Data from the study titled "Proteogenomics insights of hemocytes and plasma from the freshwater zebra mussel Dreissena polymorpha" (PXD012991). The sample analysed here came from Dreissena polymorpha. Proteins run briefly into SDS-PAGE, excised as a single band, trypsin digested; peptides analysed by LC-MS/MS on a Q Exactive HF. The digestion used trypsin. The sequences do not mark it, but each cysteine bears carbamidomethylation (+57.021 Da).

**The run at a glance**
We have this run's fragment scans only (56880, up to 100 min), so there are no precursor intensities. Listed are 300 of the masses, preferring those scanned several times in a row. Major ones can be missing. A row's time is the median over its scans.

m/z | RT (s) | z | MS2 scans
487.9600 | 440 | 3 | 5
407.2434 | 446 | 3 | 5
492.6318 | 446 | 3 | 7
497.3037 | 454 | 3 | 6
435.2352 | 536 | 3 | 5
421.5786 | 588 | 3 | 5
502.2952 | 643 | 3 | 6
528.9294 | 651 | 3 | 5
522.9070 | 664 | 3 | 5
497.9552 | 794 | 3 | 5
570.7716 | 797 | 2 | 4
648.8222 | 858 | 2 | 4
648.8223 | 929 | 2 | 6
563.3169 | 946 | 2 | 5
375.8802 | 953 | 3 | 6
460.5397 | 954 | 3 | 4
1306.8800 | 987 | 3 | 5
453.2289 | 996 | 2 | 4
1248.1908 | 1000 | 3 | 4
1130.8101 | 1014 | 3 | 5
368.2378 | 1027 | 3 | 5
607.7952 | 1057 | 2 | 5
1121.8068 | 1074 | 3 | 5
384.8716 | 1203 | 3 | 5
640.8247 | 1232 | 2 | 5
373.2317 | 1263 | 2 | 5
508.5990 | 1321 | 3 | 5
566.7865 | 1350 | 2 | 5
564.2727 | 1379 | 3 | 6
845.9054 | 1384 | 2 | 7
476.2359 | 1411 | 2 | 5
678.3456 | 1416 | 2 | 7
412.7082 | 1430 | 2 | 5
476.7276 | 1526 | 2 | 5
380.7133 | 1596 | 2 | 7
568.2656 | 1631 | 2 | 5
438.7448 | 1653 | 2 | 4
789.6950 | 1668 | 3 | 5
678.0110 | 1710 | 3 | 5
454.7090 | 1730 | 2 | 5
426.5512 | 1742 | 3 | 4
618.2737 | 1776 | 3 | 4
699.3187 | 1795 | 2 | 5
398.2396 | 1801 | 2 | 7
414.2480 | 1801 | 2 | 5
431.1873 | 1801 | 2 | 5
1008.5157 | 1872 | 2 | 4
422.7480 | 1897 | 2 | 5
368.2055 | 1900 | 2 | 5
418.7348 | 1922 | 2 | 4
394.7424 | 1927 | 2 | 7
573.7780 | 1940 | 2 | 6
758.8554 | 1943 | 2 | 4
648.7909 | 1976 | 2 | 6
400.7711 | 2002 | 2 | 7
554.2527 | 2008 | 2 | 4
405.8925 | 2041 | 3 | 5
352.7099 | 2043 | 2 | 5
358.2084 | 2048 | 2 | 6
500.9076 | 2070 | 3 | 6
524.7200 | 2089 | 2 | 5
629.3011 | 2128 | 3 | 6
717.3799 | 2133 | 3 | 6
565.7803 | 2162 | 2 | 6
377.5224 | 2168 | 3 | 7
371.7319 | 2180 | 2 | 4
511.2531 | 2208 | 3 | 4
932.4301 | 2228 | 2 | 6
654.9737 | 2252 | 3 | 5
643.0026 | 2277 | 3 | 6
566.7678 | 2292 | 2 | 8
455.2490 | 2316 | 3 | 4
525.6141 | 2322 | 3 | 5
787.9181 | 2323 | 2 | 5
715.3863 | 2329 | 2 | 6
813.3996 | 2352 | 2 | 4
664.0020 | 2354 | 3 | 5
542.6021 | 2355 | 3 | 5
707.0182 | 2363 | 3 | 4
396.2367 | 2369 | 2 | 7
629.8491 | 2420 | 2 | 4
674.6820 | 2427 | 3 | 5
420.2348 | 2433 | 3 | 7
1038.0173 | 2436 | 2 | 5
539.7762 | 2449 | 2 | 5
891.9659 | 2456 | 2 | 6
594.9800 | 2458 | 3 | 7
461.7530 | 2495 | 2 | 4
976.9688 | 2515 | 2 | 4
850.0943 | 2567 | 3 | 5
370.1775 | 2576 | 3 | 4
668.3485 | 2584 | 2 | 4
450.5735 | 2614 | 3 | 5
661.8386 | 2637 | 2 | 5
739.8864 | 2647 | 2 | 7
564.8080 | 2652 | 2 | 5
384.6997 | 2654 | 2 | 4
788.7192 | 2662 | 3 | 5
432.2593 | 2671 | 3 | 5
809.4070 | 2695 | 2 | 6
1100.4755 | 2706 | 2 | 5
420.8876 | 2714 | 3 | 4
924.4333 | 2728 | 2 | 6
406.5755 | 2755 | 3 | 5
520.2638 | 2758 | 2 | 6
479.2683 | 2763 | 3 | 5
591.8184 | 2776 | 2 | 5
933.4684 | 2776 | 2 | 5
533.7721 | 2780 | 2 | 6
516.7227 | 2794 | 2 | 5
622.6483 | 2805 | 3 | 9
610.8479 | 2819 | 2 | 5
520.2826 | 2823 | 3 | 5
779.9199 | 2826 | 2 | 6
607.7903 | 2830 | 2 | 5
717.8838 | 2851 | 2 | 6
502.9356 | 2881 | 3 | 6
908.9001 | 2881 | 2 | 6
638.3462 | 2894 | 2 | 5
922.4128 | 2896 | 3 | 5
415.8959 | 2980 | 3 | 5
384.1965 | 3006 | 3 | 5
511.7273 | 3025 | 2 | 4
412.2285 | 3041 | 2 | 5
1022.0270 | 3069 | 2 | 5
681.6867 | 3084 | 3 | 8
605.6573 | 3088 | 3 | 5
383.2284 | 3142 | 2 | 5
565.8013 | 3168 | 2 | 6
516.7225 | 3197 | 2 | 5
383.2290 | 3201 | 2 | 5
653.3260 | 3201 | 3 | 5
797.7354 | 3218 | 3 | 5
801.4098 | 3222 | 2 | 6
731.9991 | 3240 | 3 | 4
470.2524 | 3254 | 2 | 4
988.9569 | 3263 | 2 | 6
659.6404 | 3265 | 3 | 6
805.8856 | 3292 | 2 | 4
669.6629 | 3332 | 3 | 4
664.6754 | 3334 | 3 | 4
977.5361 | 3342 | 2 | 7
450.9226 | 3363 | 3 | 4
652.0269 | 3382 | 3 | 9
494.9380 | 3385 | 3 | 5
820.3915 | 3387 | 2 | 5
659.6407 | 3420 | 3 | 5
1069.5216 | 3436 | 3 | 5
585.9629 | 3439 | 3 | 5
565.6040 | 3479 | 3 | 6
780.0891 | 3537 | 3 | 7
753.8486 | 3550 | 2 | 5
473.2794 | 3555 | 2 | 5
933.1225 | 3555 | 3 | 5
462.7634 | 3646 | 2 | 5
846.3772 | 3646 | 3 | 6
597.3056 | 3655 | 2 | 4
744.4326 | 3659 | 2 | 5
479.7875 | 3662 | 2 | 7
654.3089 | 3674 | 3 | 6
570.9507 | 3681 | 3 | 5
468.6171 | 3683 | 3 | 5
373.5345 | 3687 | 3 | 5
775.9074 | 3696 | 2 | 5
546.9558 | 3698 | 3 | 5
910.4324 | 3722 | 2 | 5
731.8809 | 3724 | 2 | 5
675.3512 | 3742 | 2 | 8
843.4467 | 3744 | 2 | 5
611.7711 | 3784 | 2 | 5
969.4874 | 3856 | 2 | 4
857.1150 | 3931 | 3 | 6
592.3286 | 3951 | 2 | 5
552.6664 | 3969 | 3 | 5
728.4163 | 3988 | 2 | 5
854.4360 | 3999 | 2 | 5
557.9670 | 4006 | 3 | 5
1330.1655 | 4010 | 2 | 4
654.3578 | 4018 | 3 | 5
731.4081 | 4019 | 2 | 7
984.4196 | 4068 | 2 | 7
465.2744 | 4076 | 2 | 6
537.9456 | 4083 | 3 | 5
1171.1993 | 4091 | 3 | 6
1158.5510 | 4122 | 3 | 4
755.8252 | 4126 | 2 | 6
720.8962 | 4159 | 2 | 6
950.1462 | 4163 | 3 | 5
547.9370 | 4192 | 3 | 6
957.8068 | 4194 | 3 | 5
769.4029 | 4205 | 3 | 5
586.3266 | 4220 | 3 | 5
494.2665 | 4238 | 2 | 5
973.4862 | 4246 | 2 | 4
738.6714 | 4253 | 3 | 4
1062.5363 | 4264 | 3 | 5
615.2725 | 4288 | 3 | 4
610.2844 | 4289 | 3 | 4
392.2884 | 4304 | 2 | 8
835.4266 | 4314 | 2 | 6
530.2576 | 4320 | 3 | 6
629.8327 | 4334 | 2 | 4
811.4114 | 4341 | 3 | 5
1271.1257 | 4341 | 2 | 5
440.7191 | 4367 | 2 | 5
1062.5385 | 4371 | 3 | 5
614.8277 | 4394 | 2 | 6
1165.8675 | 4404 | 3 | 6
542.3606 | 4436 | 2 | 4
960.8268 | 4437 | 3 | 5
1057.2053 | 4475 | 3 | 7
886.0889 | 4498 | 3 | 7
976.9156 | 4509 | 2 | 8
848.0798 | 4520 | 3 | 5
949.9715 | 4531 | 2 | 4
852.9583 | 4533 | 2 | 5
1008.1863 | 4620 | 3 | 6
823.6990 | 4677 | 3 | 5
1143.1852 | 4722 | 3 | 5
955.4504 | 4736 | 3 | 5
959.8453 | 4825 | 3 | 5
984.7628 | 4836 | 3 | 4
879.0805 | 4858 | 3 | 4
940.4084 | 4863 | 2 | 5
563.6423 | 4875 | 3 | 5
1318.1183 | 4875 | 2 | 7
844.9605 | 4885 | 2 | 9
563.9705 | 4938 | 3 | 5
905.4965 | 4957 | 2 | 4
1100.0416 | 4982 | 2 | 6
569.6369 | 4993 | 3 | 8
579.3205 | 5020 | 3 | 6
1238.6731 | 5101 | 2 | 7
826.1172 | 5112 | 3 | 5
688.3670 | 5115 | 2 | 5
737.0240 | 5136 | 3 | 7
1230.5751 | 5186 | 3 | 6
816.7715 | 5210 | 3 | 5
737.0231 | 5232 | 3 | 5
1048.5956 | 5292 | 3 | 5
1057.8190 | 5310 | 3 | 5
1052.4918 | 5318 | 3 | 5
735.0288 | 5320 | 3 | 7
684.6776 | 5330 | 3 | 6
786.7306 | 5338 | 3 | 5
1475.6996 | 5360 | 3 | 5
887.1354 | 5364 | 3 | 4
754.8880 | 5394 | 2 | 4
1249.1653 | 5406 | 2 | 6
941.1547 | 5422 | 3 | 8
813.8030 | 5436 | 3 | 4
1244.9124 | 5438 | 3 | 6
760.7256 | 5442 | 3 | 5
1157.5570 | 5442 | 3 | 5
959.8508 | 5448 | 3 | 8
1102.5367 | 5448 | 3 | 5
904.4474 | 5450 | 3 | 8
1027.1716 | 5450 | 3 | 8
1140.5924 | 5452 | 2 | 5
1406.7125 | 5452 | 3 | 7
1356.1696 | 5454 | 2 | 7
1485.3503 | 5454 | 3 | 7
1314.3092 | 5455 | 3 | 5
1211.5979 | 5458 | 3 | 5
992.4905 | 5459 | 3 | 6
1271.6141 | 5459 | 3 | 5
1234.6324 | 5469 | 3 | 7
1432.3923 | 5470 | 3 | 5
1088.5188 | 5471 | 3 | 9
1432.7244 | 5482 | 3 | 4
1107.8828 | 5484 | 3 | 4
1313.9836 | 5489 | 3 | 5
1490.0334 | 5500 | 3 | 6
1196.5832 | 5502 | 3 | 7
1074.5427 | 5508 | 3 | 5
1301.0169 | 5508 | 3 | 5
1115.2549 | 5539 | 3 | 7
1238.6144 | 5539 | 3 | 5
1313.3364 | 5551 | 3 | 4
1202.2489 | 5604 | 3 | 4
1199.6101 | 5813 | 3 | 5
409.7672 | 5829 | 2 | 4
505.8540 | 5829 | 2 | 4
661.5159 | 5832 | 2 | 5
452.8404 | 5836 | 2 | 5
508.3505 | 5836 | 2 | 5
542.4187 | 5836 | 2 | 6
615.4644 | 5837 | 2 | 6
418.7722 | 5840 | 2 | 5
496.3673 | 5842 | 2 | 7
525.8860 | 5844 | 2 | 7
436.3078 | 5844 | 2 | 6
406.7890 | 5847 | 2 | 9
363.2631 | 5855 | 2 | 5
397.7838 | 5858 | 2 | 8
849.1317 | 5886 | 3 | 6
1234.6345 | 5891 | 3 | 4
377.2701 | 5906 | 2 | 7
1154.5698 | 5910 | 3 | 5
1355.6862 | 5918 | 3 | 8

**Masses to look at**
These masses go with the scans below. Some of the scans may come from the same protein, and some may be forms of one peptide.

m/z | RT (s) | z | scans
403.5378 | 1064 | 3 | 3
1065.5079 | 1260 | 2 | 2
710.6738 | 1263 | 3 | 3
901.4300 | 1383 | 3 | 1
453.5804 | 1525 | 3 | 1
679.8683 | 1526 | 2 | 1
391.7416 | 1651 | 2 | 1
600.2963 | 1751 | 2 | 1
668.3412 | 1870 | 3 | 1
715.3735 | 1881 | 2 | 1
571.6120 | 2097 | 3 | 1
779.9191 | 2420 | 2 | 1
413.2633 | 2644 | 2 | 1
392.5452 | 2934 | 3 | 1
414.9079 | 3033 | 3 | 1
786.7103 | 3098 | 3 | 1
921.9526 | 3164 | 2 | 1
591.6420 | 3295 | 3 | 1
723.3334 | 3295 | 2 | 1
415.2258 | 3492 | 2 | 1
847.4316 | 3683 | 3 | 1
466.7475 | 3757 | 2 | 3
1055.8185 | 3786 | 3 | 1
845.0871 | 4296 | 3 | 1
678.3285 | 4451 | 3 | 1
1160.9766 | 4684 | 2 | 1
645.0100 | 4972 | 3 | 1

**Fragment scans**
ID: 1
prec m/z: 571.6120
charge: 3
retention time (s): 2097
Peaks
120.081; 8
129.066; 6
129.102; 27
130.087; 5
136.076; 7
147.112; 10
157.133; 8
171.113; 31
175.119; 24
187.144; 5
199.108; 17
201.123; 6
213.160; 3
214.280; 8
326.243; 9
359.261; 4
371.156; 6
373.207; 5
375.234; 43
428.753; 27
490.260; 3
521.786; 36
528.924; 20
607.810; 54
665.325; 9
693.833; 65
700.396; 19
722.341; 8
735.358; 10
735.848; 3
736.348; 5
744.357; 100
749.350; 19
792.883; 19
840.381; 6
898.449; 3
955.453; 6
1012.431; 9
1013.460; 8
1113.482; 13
Annotation: 744.357 y14++, 693.833 y13++, 607.810 y11++, 375.234 y3, 521.786 y9++, 171.113 int. PT-CO, 428.753 y7++, 175.119 y1, 528.924 y15+++, 700.396 y6, 792.883 y15++, 199.108 int. PT, 735.358 y14-H2O++, 665.325 y12++, 371.156 int. PTGD, 129.066 b2, 201.123 int. IS, 736.348 y14-NH3++ isotope, 490.260 y4, 735.848 y14-NH3++
Matches:
1. GAPTGDGDADRPIDISR 0.99
Source protein: tRNA-binding domain-containing protein (DPMN_060387, A0A9D4C5N4)

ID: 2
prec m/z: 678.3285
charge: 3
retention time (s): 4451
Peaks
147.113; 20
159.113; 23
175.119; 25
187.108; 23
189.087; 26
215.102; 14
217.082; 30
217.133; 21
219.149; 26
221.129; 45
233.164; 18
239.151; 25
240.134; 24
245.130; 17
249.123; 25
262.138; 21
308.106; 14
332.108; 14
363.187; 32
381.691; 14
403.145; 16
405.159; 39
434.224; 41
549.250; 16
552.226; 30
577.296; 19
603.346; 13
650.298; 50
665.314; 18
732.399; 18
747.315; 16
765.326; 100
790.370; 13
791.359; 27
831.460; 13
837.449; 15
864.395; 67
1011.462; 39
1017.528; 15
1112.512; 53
Annotation: 765.326 y7, 864.395 y8, 1112.512 y10, 650.298 y6, 221.129 int. TF-CO, 434.224 y4, 1011.462 y9, 405.159 int. PFC, 363.187 y3, 552.226 int. PFCF, 217.082 int. DT, 791.359 b6-NH3, 189.087 int. DT-CO, 239.151 b2-H2O, 249.123 int. TF, 240.134 b2-NH3, 187.108 int. VD-CO, 217.133 int. PF-CO, 262.138 y2, 147.113 y1, 665.314 int. PFCFI, 245.130 int. PF, 403.145 int. DTDA, 549.250 y5, 747.315 y7-H2O, 308.106 int. FC, 332.108 int. DTD, 215.102 int. VD, 790.370 b6-H2O
Matches:
1. QKPFCFITFVDTDATDK 0.99
Source protein: RRM domain-containing protein (DPMN_153994, A0A9D4J5B4)

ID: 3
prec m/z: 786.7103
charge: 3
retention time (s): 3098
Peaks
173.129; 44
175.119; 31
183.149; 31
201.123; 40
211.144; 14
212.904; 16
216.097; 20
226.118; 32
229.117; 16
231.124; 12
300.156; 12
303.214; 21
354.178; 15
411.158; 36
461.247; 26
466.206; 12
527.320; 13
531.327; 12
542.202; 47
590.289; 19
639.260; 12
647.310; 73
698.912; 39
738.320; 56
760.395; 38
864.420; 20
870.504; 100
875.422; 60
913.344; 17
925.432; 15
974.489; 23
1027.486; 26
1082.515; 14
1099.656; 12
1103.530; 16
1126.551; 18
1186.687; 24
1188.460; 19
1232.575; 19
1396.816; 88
Annotation: 647.310 y6, 875.422 y8, 760.395 y7, 175.119 y1, 1027.486 b9, 461.247 y4, 974.489 y9, 864.420 b8, 590.289 y5, 1232.575 y11, 1126.551 b10, 1103.530 y10, 300.156 int. LGE, 231.124 y4++
Matches:
1. KHPDADSLYVEEVDLGEGQTR 0.99
Source protein: tRNA-binding domain-containing protein (DPMN_060387, A0A9D4C5N4)

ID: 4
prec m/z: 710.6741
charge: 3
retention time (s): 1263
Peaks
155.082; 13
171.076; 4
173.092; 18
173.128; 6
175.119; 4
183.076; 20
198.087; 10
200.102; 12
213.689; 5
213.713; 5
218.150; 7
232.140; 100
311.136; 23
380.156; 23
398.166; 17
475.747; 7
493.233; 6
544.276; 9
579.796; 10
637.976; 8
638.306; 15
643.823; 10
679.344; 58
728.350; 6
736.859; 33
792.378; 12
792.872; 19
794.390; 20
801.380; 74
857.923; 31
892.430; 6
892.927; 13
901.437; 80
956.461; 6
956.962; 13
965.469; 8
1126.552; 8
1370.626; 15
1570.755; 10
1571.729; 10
Annotation: 232.140 y2, 901.437 y16++, 801.380 y14++, 679.344 y12++, 736.859 y13++, 857.923 y15++, 311.136 b3-H2O, 794.390 y7, 183.076 b2-H2O, 792.872 y14-NH3++, 173.092 a2, 398.166 b4-H2O, 892.927 y16-NH3++, 956.962 y17-NH3++, 200.102 int. AQ, 792.378 y14-H2O++, 579.796 y10++, 643.823 y11++, 544.276 y9++, 965.469 y17++, 475.747 y8++, 956.461 y17-H2O++, 892.430 b16++, 728.350 y13-NH3++, 175.119 y1
Matches:
1. EAQSIEDAQAHRPHNVDGR 0.99
Source protein: RRM domain-containing protein (DPMN_153994, A0A9D4J5B4)

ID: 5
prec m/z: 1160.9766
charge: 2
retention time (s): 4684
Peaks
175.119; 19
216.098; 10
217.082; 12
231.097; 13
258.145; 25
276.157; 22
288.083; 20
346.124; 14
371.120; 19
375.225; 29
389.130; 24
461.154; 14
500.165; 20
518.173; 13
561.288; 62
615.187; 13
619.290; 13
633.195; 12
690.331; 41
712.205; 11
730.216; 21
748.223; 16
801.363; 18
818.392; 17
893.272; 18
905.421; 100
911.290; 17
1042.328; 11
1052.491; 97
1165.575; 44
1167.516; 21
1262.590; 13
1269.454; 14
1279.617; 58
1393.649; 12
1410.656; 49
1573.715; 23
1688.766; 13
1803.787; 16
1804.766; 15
Annotation: 905.421 y8, 1052.491 y9, 561.288 y5, 1279.617 y11, 1410.656 y12, 1165.575 y10, 690.331 y6, 375.225 y3, 258.145 y2-H2O, 389.130 b4, 1573.715 y13, 276.157 y2, 730.216 b7-H2O, 500.165 b5-H2O, 288.083 b3, 371.120 b4-H2O, 893.272 b8-H2O, 801.363 y7-NH3, 911.290 b8, 818.392 y7, 748.223 b7, 1803.787 y15, 461.154 int. DTED, 1269.454 b11, 346.124 int. DTE, 615.187 b6-H2O, 518.173 b5, 231.097 int. TE, 1262.590 y11-NH3, 633.195 b6, 217.082 int. DT, 1042.328 b9, 216.098 int. SQ
Matches:
1. DGDTEDDYMNLFSQEGEVEK 0.99
Source protein: RRM domain-containing protein (DPMN_153994, A0A9D4J5B4)

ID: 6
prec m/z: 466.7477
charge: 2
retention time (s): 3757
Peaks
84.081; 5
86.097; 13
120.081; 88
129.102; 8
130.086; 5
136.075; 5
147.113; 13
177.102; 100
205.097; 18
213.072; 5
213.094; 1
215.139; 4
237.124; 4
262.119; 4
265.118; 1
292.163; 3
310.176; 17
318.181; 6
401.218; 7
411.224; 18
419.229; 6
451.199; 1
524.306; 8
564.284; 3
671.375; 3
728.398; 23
Annotation: 177.102 a2, 120.081 imm. F, 728.398 y6, 205.097 b2, 411.224 y3, 310.176 y2, 86.097 imm. L/I, 147.113 y1, 129.102 y1-H2O, 524.306 y4, 419.229 int. GFIT, 318.181 int. GFI, 84.081 imm. K-NH3, 136.075 imm. Y, 130.086 y1-NH3, 215.139 int. IT, 237.124 int. TY-CO, 262.119 b3, 671.375 y5, 292.163 y2-H2O, 265.118 int. TY
Matches:
1. GFGFITYK 0.99
Source protein: RRM domain-containing protein (DPMN_153994, A0A9D4J5B4)

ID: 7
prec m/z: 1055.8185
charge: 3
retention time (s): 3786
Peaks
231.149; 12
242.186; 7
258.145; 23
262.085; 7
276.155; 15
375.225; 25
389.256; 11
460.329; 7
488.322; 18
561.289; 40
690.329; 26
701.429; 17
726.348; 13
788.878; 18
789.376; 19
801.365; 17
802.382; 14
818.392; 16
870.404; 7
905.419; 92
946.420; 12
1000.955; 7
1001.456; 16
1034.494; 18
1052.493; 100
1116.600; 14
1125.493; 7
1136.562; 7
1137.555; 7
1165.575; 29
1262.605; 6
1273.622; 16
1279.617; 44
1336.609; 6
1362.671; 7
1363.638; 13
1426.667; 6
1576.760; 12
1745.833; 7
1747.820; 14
Against scan 5, this peptide measures about 844.50 Da heavier. The peaks in common include scan 5's y3, y5, y6, y7, y8, y9, y10 and y11.
Annotation: 1052.493 y9, 905.419 y8, 1279.617 y11, 561.289 y5, 1165.575 y10, 690.329 y6, 375.225 y3, 258.145 y2-H2O, 789.376 b15++ isotope, 488.322 b4, 788.878 b15++, 1034.494 y9-H2O, 801.365 y7-NH3, 701.429 b7, 1001.456 b18++ isotope, 818.392 y7, 276.155 y2, 1116.600 b11, 1576.760 b15, 389.256 b3, 1000.955 b18++, 242.186 b2, 262.085 int. M[Oxidation]N, 870.404 b16++, 460.329 a4, 1426.667 y12, 1262.605 y11-NH3
Matches:
1. KLFVGGVKDGDTEDDYM[Oxidation]NLFSQEGEVEK 0.90
Source protein: RRM domain-containing protein (DPMN_153994, A0A9D4J5B4)

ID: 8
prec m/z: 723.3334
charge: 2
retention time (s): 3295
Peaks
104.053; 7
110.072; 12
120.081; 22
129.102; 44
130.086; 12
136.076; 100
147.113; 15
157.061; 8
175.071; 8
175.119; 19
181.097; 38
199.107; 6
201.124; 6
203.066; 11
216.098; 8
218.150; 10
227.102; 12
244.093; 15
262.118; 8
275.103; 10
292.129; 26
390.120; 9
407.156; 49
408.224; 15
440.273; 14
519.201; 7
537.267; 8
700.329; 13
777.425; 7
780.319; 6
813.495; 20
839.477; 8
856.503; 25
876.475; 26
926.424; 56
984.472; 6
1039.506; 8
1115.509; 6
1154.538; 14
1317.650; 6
Annotation: 136.076 imm. Y, 926.424 y7, 407.156 b3, 129.102 y1-H2O, 292.129 b2, 120.081 imm. F, 244.093 int. QD, 147.113 y1, 408.224 y3, 1154.538 y9, 700.329 y5, 227.102 int. PE, 130.086 y1-NH3, 275.103 b2-NH3, 262.118 int. NF, 1039.506 y8, 216.098 int. QD-CO, 537.267 y4, 199.107 int. PE-CO, 780.319 int. PEYENF
Matches:
1. YQDLPEYENFK 0.99
Source protein: Protein transport protein SEC23 (DPMN_096295, A0A9D4L8G5)

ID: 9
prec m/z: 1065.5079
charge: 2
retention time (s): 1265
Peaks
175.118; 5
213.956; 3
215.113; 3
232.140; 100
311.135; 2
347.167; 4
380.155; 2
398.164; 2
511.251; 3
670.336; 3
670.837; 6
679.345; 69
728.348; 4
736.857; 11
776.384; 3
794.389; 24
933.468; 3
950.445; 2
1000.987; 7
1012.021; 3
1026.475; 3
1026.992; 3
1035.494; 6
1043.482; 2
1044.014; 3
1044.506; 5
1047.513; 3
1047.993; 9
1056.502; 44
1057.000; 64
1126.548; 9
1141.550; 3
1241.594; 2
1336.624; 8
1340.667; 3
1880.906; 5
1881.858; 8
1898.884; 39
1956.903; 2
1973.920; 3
Same neutral mass as scan 4, in a different charge state and at about the same time. The peaks in common include that scan's y1, y2, y7, y12++ and y13++.
Annotation: 232.140 y2, 679.345 y12++, 1057.000 precursor-NH3++, 1056.502 precursor-H2O++, 1898.884 b17, 794.389 y7, 736.857 y13++, 1336.624 b12, 1881.858 b17-NH3, 1000.987 y18++, 670.837 y12-NH3++, 175.118 y1, 728.348 y13-NH3++, 347.167 y3, 933.468 y8-NH3, 1340.667 y12-NH3, 1141.550 y10-NH3, 511.251 b5-H2O, 215.113 y2-NH3, 670.336 y12-H2O++, 776.384 y7-H2O, 398.164 b4-H2O, 311.135 b3-H2O
Matches:
1. EAQSIEDAQAHRPHNVDGR 0.90
Source protein: RRM domain-containing protein (DPMN_153994, A0A9D4J5B4)

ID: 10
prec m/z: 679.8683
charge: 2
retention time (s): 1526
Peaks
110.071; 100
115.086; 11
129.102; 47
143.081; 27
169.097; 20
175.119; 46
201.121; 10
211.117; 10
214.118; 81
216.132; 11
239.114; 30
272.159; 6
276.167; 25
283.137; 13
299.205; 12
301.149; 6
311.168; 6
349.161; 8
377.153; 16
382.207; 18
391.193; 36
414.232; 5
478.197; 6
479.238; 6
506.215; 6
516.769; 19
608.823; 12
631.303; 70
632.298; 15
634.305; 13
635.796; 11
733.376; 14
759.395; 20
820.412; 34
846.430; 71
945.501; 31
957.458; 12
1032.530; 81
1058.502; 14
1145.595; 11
Annotation: 214.118 b3, 1032.530 y9, 846.430 y7, 631.303 y5, 175.119 y1, 945.501 y8, 143.081 b2, 276.167 y2, 759.395 y6, 516.769 y9++, 608.823 y11++, 115.086 a2, 216.132 int. SK, 201.121 int. LS, 272.159 int. ALS, 414.232 b5
Matches:
1. AAALSVSKPEETR 0.99
Source protein: tRNA-binding domain-containing protein (DPMN_060387, A0A9D4C5N4)

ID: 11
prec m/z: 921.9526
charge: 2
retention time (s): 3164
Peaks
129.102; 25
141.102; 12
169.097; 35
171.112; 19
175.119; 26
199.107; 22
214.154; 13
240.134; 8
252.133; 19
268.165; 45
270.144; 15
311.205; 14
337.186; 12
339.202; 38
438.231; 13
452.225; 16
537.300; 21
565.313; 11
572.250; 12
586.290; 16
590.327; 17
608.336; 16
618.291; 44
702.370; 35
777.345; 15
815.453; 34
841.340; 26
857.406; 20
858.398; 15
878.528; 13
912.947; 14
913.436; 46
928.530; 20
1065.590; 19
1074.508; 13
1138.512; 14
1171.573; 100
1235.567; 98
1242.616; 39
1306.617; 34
Annotation: 1171.573 y11-CH4SO, 1235.567 y11, 913.436 precursor-NH3++, 268.165 int. PAV, 618.291 y11++, 339.202 int. APAV, 169.097 int. PA, 1306.617 y12, 841.340 y7, 175.119 y1, 199.107 b2, 537.300 b6, 252.133 b3-H2O, 171.112 a2, 590.327 b7-H2O, 608.336 b7, 586.290 y11-CH4SO++, 270.144 b3, 777.345 y7-CH4SO, 1138.512 y10, 912.947 precursor-H2O++, 438.231 b5, 141.102 int. PA-CO, 337.186 int. PAPA, 572.250 y4, 240.134 int. APA
Matches:
1. TPAPAVAPPTVPGDYM[Oxidation]SR 0.40
2. none of these 0.60
Source protein: t-SNARE coiled-coil homology domain-containing protein (DPMN_079587, A0A9D3YU16), if the peptide is right

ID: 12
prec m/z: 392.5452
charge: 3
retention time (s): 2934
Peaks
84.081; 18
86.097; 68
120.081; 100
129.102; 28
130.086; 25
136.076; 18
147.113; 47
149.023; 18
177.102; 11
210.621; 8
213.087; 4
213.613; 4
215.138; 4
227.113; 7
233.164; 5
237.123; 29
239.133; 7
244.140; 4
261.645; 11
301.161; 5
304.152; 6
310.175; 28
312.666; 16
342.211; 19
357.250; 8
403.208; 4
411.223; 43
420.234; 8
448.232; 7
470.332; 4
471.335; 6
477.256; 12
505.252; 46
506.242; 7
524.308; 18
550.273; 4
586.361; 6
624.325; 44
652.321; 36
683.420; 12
Relative to scan 6, the neutral mass is about 243.13 Da heavier. Shared peaks include that scan's y1, y2, y3 and y4. Shifted by that mass: that scan's b2 to 448.232 (b4 here), b3 to 505.252 (b5 here).
Annotation: 120.081 imm. F, 86.097 imm. L/I, 147.113 y1, 505.252 b5, 624.325 a6, 411.223 y3, 652.321 b6, 129.102 y1-H2O, 310.175 y2, 130.086 y1-NH3, 524.308 y4, 136.076 imm. Y, 84.081 imm. K-NH3, 477.256 a5, 420.234 a4, 448.232 b4, 227.113 b2-NH3, 301.161 b3, 244.140 b2, 215.138 int. IT
Matches:
1. SRGFGFITYK 0.99
Source protein: RRM domain-containing protein (DPMN_153994, A0A9D4J5B4)

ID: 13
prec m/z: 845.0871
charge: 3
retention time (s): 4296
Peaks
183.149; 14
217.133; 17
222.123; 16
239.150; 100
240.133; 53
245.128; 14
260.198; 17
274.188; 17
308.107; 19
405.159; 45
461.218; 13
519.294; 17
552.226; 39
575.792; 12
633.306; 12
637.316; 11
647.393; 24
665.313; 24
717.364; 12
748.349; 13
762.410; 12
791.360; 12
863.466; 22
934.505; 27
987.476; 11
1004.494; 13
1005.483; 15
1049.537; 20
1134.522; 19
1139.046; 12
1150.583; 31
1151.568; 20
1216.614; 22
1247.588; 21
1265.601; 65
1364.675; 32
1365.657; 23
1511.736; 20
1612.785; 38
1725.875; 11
Relative to scan 2, this peptide measures about 500.28 Da heavier. Moved by the same mass: scan 2's y1 to 647.393 (y5 here), y2 to 762.410 (y6 here), y3 to 863.466 (y7 here), y4 to 934.505 (y8 here), y5 to 1049.537 (y9 here).
Annotation: 239.150 b2-H2O, 1265.601 y11, 240.133 b2-NH3, 405.159 int. PFC, 552.226 int. PFCF, 1612.785 y14, 1364.675 y12, 1150.583 y10, 934.505 y8, 665.313 int. PFCFI, 647.393 y5, 1365.657 b11-H2O, 863.466 y7, 1247.588 y11-H2O, 1151.568 b9-H2O, 1049.537 y9, 1511.736 y13, 308.107 int. FC, 519.294 y4, 260.198 y2, 217.133 int. PF-CO, 1005.483 b8-NH3, 245.128 int. PF, 1004.494 b8-H2O, 1139.046 y19++, 762.410 y6, 575.792 y10++, 633.306 y11++, 791.360 b6-NH3, 1725.875 y15
Matches:
1. QKPFCFITFVDTDATDKCVLK 0.99
Source protein: RRM domain-containing protein (DPMN_153994, A0A9D4J5B4)

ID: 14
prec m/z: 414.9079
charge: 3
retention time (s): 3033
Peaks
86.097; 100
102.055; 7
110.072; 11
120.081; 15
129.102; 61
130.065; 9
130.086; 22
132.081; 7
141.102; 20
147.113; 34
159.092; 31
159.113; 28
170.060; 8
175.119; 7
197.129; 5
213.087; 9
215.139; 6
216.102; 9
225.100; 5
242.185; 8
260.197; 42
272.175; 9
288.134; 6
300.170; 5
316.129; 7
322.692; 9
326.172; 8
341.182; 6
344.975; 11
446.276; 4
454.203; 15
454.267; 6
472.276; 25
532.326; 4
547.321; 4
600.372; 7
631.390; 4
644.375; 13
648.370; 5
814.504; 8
Annotation: 86.097 imm. L/I, 129.102 y1-H2O, 260.197 y2, 147.113 y1, 159.092 imm. W, 472.276 y4, 130.086 y1-NH3, 213.087 int. PD, 272.175 a2, 814.504 y7, 242.185 y2-H2O, 326.172 int. PDL, 316.129 int. WE, 102.055 imm. E, 600.372 y5, 454.267 y4-H2O, 215.139 int. TI, 341.182 int. KPD, 288.134 int. WE-CO, 197.129 int. TI-H2O, 300.170 b2
Matches:
1. IWETIKPDLK 0.99
Source protein: tRNA-binding domain-containing protein (DPMN_060387, A0A9D4C5N4)

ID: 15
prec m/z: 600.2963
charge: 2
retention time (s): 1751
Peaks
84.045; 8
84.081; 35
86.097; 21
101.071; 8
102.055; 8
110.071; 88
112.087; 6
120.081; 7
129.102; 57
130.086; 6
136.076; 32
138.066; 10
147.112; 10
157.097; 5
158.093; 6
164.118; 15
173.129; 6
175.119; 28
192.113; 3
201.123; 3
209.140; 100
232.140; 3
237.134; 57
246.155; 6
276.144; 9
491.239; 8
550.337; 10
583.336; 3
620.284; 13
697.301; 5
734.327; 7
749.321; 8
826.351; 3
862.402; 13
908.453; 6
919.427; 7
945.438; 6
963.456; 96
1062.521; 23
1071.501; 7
Annotation: 209.140 a2, 963.456 y8, 110.071 imm. H, 237.134 b2, 175.119 y1, 1062.521 y9, 86.097 imm. L/I, 862.402 y7, 620.284 y5, 84.045 imm. E-H2O, 101.071 imm. Q, 491.239 y4, 749.321 y6, 102.055 imm. E, 173.129 int. VT-CO, 945.438 y8-H2O, 158.093 y1-NH3, 112.087 imm. R-NH3, 201.123 int. VT, 232.140 y2
Matches:
1. HVTLEEMQGR 0.99
Source protein: tRNA-binding domain-containing protein (DPMN_060387, A0A9D4C5N4)

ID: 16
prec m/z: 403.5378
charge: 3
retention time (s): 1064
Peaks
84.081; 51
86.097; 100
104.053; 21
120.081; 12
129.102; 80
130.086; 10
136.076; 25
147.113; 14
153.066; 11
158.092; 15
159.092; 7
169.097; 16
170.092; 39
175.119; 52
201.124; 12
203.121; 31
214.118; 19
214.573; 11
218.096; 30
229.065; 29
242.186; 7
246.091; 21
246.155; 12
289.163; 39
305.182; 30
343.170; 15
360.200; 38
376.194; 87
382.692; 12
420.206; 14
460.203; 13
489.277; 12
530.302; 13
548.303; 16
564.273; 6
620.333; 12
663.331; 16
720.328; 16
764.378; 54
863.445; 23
Annotation: 129.102 y1-H2O, 764.378 y7, 84.081 imm. K-NH3, 305.182 y3, 863.445 y8, 104.053 imm. M, 214.118 b2, 548.303 y5, 663.331 y6, 420.206 y4, 147.113 y1, 460.203 int. TDKD, 382.692 y7++, 130.086 y1-NH3
Matches:
1. VNMVTDKDTGK via the M+1 peak 0.99
Source protein: RRM domain-containing protein (DPMN_153994, A0A9D4J5B4)

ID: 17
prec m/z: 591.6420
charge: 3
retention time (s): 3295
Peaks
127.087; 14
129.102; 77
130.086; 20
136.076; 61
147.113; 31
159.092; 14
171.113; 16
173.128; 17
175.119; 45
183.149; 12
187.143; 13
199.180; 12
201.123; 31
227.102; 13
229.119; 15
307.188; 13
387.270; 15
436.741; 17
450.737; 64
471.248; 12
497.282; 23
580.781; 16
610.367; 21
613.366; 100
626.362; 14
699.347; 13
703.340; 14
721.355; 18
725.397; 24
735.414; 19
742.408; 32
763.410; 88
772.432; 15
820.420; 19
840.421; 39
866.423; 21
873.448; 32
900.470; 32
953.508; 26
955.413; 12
Annotation: 129.102 y1-H2O, 136.076 imm. Y, 840.421 y8, 147.113 y1, 953.508 y9, 725.397 y7, 497.282 y5, 610.367 y6, 130.086 y1-NH3, 820.420 b7, 721.355 b6, 703.340 b6-H2O
Matches:
1. KNIDYSVLDDIGHGVK 0.99
Source protein: t-SNARE coiled-coil homology domain-containing protein (DPMN_079587, A0A9D3YU16)

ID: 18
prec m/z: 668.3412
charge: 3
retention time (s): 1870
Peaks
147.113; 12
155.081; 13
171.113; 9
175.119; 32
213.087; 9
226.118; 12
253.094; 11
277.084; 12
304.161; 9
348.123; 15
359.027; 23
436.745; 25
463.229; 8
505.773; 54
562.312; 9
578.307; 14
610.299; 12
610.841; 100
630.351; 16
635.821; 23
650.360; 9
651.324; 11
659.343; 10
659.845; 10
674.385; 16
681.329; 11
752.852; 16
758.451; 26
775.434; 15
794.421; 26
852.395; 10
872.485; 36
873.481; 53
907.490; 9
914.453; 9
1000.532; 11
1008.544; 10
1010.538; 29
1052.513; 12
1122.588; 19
Annotation: 872.485 y8, 436.745 y8++, 674.385 y6, 775.434 y7, 348.123 b3, 277.084 b2, 147.113 y1, 1000.532 y10, 213.087 b2-CH4SO
Matches:
1. M[Oxidation]EAVKTETPGAPTSNVQVK 0.90
Source protein: tRNA-binding domain-containing protein (DPMN_060387, A0A9D4C5N4)

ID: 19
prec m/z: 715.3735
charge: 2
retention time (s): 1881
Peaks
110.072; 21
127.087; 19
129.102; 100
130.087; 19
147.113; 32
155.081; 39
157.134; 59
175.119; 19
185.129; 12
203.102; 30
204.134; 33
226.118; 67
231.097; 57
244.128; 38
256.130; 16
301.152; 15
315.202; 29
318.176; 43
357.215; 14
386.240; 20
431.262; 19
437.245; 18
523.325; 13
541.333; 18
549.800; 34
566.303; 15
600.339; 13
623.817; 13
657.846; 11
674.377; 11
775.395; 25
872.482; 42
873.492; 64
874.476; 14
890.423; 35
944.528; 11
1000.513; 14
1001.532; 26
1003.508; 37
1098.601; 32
Annotation: 129.102 y1-H2O, 873.492 y8 isotope, 231.097 b2, 872.482 y8, 147.113 y1, 203.102 a2, 130.087 y1-NH3, 357.215 y3-NH3, 674.377 y6
Matches:
1. TETPGAPTSNVQVK via the M+1 peak 0.80
2. none of these 0.20
Source protein: tRNA-binding domain-containing protein (DPMN_060387, A0A9D4C5N4), if the peptide is right

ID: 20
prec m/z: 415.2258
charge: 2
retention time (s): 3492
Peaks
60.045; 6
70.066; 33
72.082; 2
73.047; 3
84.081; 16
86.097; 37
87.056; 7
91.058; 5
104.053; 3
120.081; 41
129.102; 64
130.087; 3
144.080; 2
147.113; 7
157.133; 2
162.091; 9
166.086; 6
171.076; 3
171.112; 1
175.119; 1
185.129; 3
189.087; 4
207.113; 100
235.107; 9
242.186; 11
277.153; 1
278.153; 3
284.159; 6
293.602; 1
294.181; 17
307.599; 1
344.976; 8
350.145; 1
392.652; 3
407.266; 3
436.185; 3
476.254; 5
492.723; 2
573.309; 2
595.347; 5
Annotation: 207.113 a2, 129.102 y1-H2O, 120.081 imm. F, 86.097 imm. L/I, 294.181 y2, 84.081 imm. K-NH3, 235.107 b2, 147.113 y1, 60.045 a1, 595.347 y5, 189.087 int. TS, 130.087 y1-NH3, 171.076 int. TS-H2O, 277.153 y2-NH3
Matches:
1. SFLTSFK 0.60
2. none of these 0.40

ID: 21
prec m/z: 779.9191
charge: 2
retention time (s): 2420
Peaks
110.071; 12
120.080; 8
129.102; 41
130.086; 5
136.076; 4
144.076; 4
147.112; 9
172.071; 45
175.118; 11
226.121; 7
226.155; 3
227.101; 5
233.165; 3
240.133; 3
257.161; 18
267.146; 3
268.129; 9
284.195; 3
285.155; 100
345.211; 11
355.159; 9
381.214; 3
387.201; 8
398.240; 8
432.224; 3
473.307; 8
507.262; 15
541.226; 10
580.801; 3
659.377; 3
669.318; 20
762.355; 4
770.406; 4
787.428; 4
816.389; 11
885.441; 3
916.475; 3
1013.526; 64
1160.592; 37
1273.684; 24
Annotation: 285.155 b3, 1013.526 y9, 172.071 b2, 129.102 y1-H2O, 1160.592 y10, 1273.684 y11, 669.318 int. PEQGEK, 257.161 a3, 507.262 y9++, 345.211 y3, 541.226 int. PEQGE, 355.159 int. PEQ, 147.112 y1, 268.129 b3-NH3, 120.080 imm. F, 473.307 y4, 398.240 b4, 130.086 y1-NH3, 227.101 int. PE, 144.076 a2, 787.428 y7, 770.406 precursor-H2O++, 284.195 int. GII, 580.801 y10++, 226.155 int. KP, 381.214 b4-NH3, 659.377 y6, 916.475 y8, 267.146 b3-H2O
Matches:
1. NGIIFPEQGEKPTK via the M+1 peak 0.99
Source protein: t-SNARE coiled-coil homology domain-containing protein (DPMN_079587, A0A9D3YU16)

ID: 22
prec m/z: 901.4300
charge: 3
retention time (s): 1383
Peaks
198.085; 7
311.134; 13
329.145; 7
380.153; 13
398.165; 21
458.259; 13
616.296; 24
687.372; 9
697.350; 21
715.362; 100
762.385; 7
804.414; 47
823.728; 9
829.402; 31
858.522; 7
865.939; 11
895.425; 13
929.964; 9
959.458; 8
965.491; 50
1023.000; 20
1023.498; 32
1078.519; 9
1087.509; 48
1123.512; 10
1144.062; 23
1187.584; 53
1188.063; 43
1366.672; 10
Against scan 9, this peptide measures about 572.27 Da heavier. Moved by the same mass, divided by the ion's charge: scan 9's y2 to 804.414 (y7 here), y7 to 1366.672 (y12 here), y12++ to 965.491 (y17++ here), y13++ to 1023.000 (y18++ here).
Annotation: 1187.584 y21++, 965.491 y17++, 1087.509 y19++, 804.414 y7, 1023.498 y18++ isotope, 1144.062 y20++, 398.165 b4-H2O, 1023.000 y18++, 895.425 precursor-H2O+++, 311.134 b3-H2O, 865.939 y15++, 1366.672 y12, 1078.519 y19-H2O++, 929.964 y16++, 329.145 b3
Matches:
1. EAQSIEDAQAHRPHNVDGREVESK 0.90
Source protein: RRM domain-containing protein (DPMN_153994, A0A9D4J5B4)

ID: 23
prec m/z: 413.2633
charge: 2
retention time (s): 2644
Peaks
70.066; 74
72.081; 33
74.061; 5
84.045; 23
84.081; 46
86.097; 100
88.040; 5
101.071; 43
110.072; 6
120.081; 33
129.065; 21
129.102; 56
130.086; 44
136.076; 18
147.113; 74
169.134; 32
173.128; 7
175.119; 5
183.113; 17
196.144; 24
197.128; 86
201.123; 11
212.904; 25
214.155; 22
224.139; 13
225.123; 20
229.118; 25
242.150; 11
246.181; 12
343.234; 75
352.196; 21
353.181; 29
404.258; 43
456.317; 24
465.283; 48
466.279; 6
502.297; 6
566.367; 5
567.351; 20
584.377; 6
Annotation: 86.097 imm. L/I, 197.128 int. PV, 343.234 y3, 70.066 imm. P, 147.113 y1, 129.102 y1-H2O, 465.283 b4-H2O, 84.081 imm. K-NH3, 130.086 y1-NH3, 101.071 a1, 404.258 precursor-H2O++, 72.081 imm. V, 169.134 int. PV-CO, 353.181 b3-NH3, 456.317 y4, 84.045 imm. Q-NH3, 214.155 a2, 352.196 b3-H2O, 567.351 y5-NH3, 225.123 b2-NH3, 224.139 b2-H2O, 246.181 y2, 242.150 b2, 584.377 y5
Matches:
1. QIQLPVK 0.99
Source protein: tRNA-binding domain-containing protein (DPMN_060387, A0A9D4C5N4)

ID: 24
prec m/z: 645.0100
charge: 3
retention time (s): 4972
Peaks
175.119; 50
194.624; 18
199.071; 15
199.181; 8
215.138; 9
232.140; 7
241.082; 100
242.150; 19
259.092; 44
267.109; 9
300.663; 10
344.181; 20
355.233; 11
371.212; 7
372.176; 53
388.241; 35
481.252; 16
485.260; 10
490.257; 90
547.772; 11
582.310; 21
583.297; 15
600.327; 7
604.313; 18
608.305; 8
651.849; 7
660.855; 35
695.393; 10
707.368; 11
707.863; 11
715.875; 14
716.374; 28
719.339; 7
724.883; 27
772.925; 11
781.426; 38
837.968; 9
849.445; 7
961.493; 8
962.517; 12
Annotation: 241.082 b2-H2O, 490.257 y8++, 372.176 b3, 175.119 y1, 259.092 b2, 781.426 y13++, 660.855 y11++, 388.241 y3, 716.374 y12-NH3++, 724.883 y12++, 582.310 y5-H2O, 344.181 a3, 242.150 int. LQ, 194.624 y3++, 604.313 y10++, 481.252 y8-H2O++, 583.297 y5-NH3, 715.875 b12++, 707.863 b12-NH3++ isotope, 707.368 b12-NH3++, 355.233 int. LLQ, 547.772 y9++, 695.393 y6-H2O, 485.260 b4, 300.663 y5++, 837.968 y14++, 267.109 int. HE, 961.493 y8-H2O, 600.327 y5, 371.212 y3-NH3, 651.849 y11-H2O++
Matches:
1. [Acetyl]-SELLQLIDHEIPDGRR 0.99
Source protein: t-SNARE coiled-coil homology domain-containing protein (DPMN_079587, A0A9D3YU16)

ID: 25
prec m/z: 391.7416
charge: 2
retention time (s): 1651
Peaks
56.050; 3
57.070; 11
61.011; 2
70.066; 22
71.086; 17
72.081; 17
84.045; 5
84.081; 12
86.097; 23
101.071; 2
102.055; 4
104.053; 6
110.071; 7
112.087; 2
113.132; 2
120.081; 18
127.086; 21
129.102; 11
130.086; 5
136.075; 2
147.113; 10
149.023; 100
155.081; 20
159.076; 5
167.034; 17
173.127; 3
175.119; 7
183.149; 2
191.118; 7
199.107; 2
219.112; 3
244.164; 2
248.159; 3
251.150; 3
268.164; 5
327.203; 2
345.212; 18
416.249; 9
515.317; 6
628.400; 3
Annotation: 86.097 imm. L/I, 70.066 imm. P, 127.086 a2, 155.081 b2, 345.212 y3, 72.081 imm. V, 84.081 imm. K-NH3, 129.102 y1-H2O, 147.113 y1, 416.249 y4, 515.317 y5, 130.086 y1-NH3, 268.164 b3, 628.400 y6, 248.159 y2, 327.203 y3-H2O
Matches:
1. GPLVAPTK 0.99
Source protein: tRNA-binding domain-containing protein (DPMN_060387, A0A9D4C5N4)

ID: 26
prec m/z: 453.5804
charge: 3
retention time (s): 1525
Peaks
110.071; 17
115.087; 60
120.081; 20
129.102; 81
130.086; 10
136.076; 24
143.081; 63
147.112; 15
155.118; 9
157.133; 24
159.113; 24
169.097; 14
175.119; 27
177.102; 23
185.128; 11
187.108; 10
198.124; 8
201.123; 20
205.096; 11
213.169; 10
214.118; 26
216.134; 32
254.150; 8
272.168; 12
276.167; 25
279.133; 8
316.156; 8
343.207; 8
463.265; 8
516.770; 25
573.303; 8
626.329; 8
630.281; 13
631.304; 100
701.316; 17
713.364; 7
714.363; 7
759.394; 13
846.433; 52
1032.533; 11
The same neutral mass as scan 10, at another charge and at about the same time. The peaks in common include that scan's b3, y1, y2, y5, y6, y7, y9 and y9++.
Annotation: 631.304 y5, 143.081 b2, 115.087 a2, 846.433 y7, 216.134 int. SK, 175.119 y1, 214.118 b3, 276.167 y2, 516.770 y9++, 157.133 int. AL-CO, 159.113 int. SV-CO, 201.123 int. LS, 169.097 int. SV-H2O, 759.394 y6, 1032.533 y9, 185.128 int. AL, 187.108 int. SV, 316.156 y5++, 198.124 int. SK-H2O
Matches:
1. AAALSVSKPEETR 0.99
Source protein: tRNA-binding domain-containing protein (DPMN_060387, A0A9D4C5N4)

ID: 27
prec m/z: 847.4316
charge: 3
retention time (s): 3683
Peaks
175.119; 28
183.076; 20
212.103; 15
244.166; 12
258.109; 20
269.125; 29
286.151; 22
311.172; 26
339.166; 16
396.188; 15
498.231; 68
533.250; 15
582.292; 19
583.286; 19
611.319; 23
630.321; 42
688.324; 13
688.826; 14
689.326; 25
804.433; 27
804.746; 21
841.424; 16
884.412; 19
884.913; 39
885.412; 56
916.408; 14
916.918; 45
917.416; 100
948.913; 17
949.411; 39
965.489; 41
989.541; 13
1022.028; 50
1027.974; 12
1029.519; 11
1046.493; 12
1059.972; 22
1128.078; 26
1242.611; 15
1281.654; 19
Annotation: 498.231 b4, 1022.028 y17++, 630.321 y10++, 965.489 y16++, 269.125 b2-NH3, 175.119 y1, 1128.078 y19++, 611.319 b5, 286.151 b2, 1281.654 b11, 841.424 precursor-H2O+++, 1242.611 y10-NH3, 533.250 y4, 989.541 b9, 1046.493 y8-NH3
Matches:
1. ERPDLPPIAYEPVLCTRPTCR 0.90
Source protein: Protein transport protein SEC23 (DPMN_096295, A0A9D4L8G5)

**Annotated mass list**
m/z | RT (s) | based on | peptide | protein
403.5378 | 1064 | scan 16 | VNMVTDKDTGK via the M+1 peak | RRM domain-containing protein (A0A9D4J5B4)
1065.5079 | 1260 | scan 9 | EAQSIEDAQAHRPHNVDGR | RRM domain-containing protein (A0A9D4J5B4)
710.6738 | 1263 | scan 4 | EAQSIEDAQAHRPHNVDGR | RRM domain-containing protein (A0A9D4J5B4)
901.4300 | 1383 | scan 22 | EAQSIEDAQAHRPHNVDGREVESK | RRM domain-containing protein (A0A9D4J5B4)
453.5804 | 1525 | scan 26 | AAALSVSKPEETR | tRNA-binding domain-containing protein (A0A9D4C5N4)
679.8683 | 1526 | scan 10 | AAALSVSKPEETR | tRNA-binding domain-containing protein (A0A9D4C5N4)
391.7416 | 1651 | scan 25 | GPLVAPTK | tRNA-binding domain-containing protein (A0A9D4C5N4)
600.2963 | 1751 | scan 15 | HVTLEEMQGR | tRNA-binding domain-containing protein (A0A9D4C5N4)
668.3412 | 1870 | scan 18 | M[Oxidation]EAVKTETPGAPTSNVQVK | tRNA-binding domain-containing protein (A0A9D4C5N4)
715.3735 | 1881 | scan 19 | TETPGAPTSNVQVK via the M+1 peak (uncertain) | tRNA-binding domain-containing protein (A0A9D4C5N4), if the peptide is right
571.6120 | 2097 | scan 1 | GAPTGDGDADRPIDISR | tRNA-binding domain-containing protein (A0A9D4C5N4)
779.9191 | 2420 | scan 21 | NGIIFPEQGEKPTK via the M+1 peak | t-SNARE coiled-coil homology domain-containing protein (A0A9D3YU16)
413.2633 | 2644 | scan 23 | QIQLPVK | tRNA-binding domain-containing protein (A0A9D4C5N4)
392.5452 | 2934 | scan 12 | SRGFGFITYK | RRM domain-containing protein (A0A9D4J5B4)
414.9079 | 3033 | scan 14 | IWETIKPDLK | tRNA-binding domain-containing protein (A0A9D4C5N4)
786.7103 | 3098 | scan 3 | KHPDADSLYVEEVDLGEGQTR | tRNA-binding domain-containing protein (A0A9D4C5N4)
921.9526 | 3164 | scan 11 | TPAPAVAPPTVPGDYM[Oxidation]SR (only a guess) | t-SNARE coiled-coil homology domain-containing protein (A0A9D3YU16), if the peptide is right
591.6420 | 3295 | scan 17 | KNIDYSVLDDIGHGVK | t-SNARE coiled-coil homology domain-containing protein (A0A9D3YU16)
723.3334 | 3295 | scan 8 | YQDLPEYENFK | Protein transport protein SEC23 (A0A9D4L8G5)
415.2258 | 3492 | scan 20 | SFLTSFK (uncertain) | -
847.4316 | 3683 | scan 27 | ERPDLPPIAYEPVLCTRPTCR | Protein transport protein SEC23 (A0A9D4L8G5)
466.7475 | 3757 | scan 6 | GFGFITYK | RRM domain-containing protein (A0A9D4J5B4)
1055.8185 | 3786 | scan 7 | KLFVGGVKDGDTEDDYM[Oxidation]NLFSQEGEVEK | RRM domain-containing protein (A0A9D4J5B4)
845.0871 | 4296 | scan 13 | QKPFCFITFVDTDATDKCVLK | RRM domain-containing protein (A0A9D4J5B4)
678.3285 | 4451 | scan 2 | QKPFCFITFVDTDATDK | RRM domain-containing protein (A0A9D4J5B4)
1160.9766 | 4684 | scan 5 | DGDTEDDYMNLFSQEGEVEK | RRM domain-containing protein (A0A9D4J5B4)
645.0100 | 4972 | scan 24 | [Acetyl]-SELLQLIDHEIPDGRR | t-SNARE coiled-coil homology domain-containing protein (A0A9D3YU16)

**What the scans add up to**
- Scans 1, 3, 10, 14, 15, 18, 23, 25 and 26: 8 peptides of tRNA-binding domain-containing protein (DPMN_060387, A0A9D4C5N4). These scans cover residues 69-81, 111-117, 121-139, 175-191, 204-224, 233-242, 307-316 and 336-343 of its 349 residues. Scan 19 may belong here too.
- Scans 2, 4, 5, 6, 7, 9, 12, 13, 16 and 22: 9 peptides of RRM domain-containing protein (DPMN_153994, A0A9D4J5B4). These scans cover residues 55-88 and 107-166 of its 201 residues.
- Scans 8 and 27: 2 peptides of Protein transport protein SEC23 (DPMN_096295, A0A9D4L8G5). These scans cover residues 47-67 and 674-684 of its 767 residues.
- Scans 17, 21 and 24: 3 peptides of t-SNARE coiled-coil homology domain-containing protein (DPMN_079587, A0A9D3YU16). These scans cover residues 2-17, 126-139 and 143-158 of its 357 residues. Scan 11 may belong here too.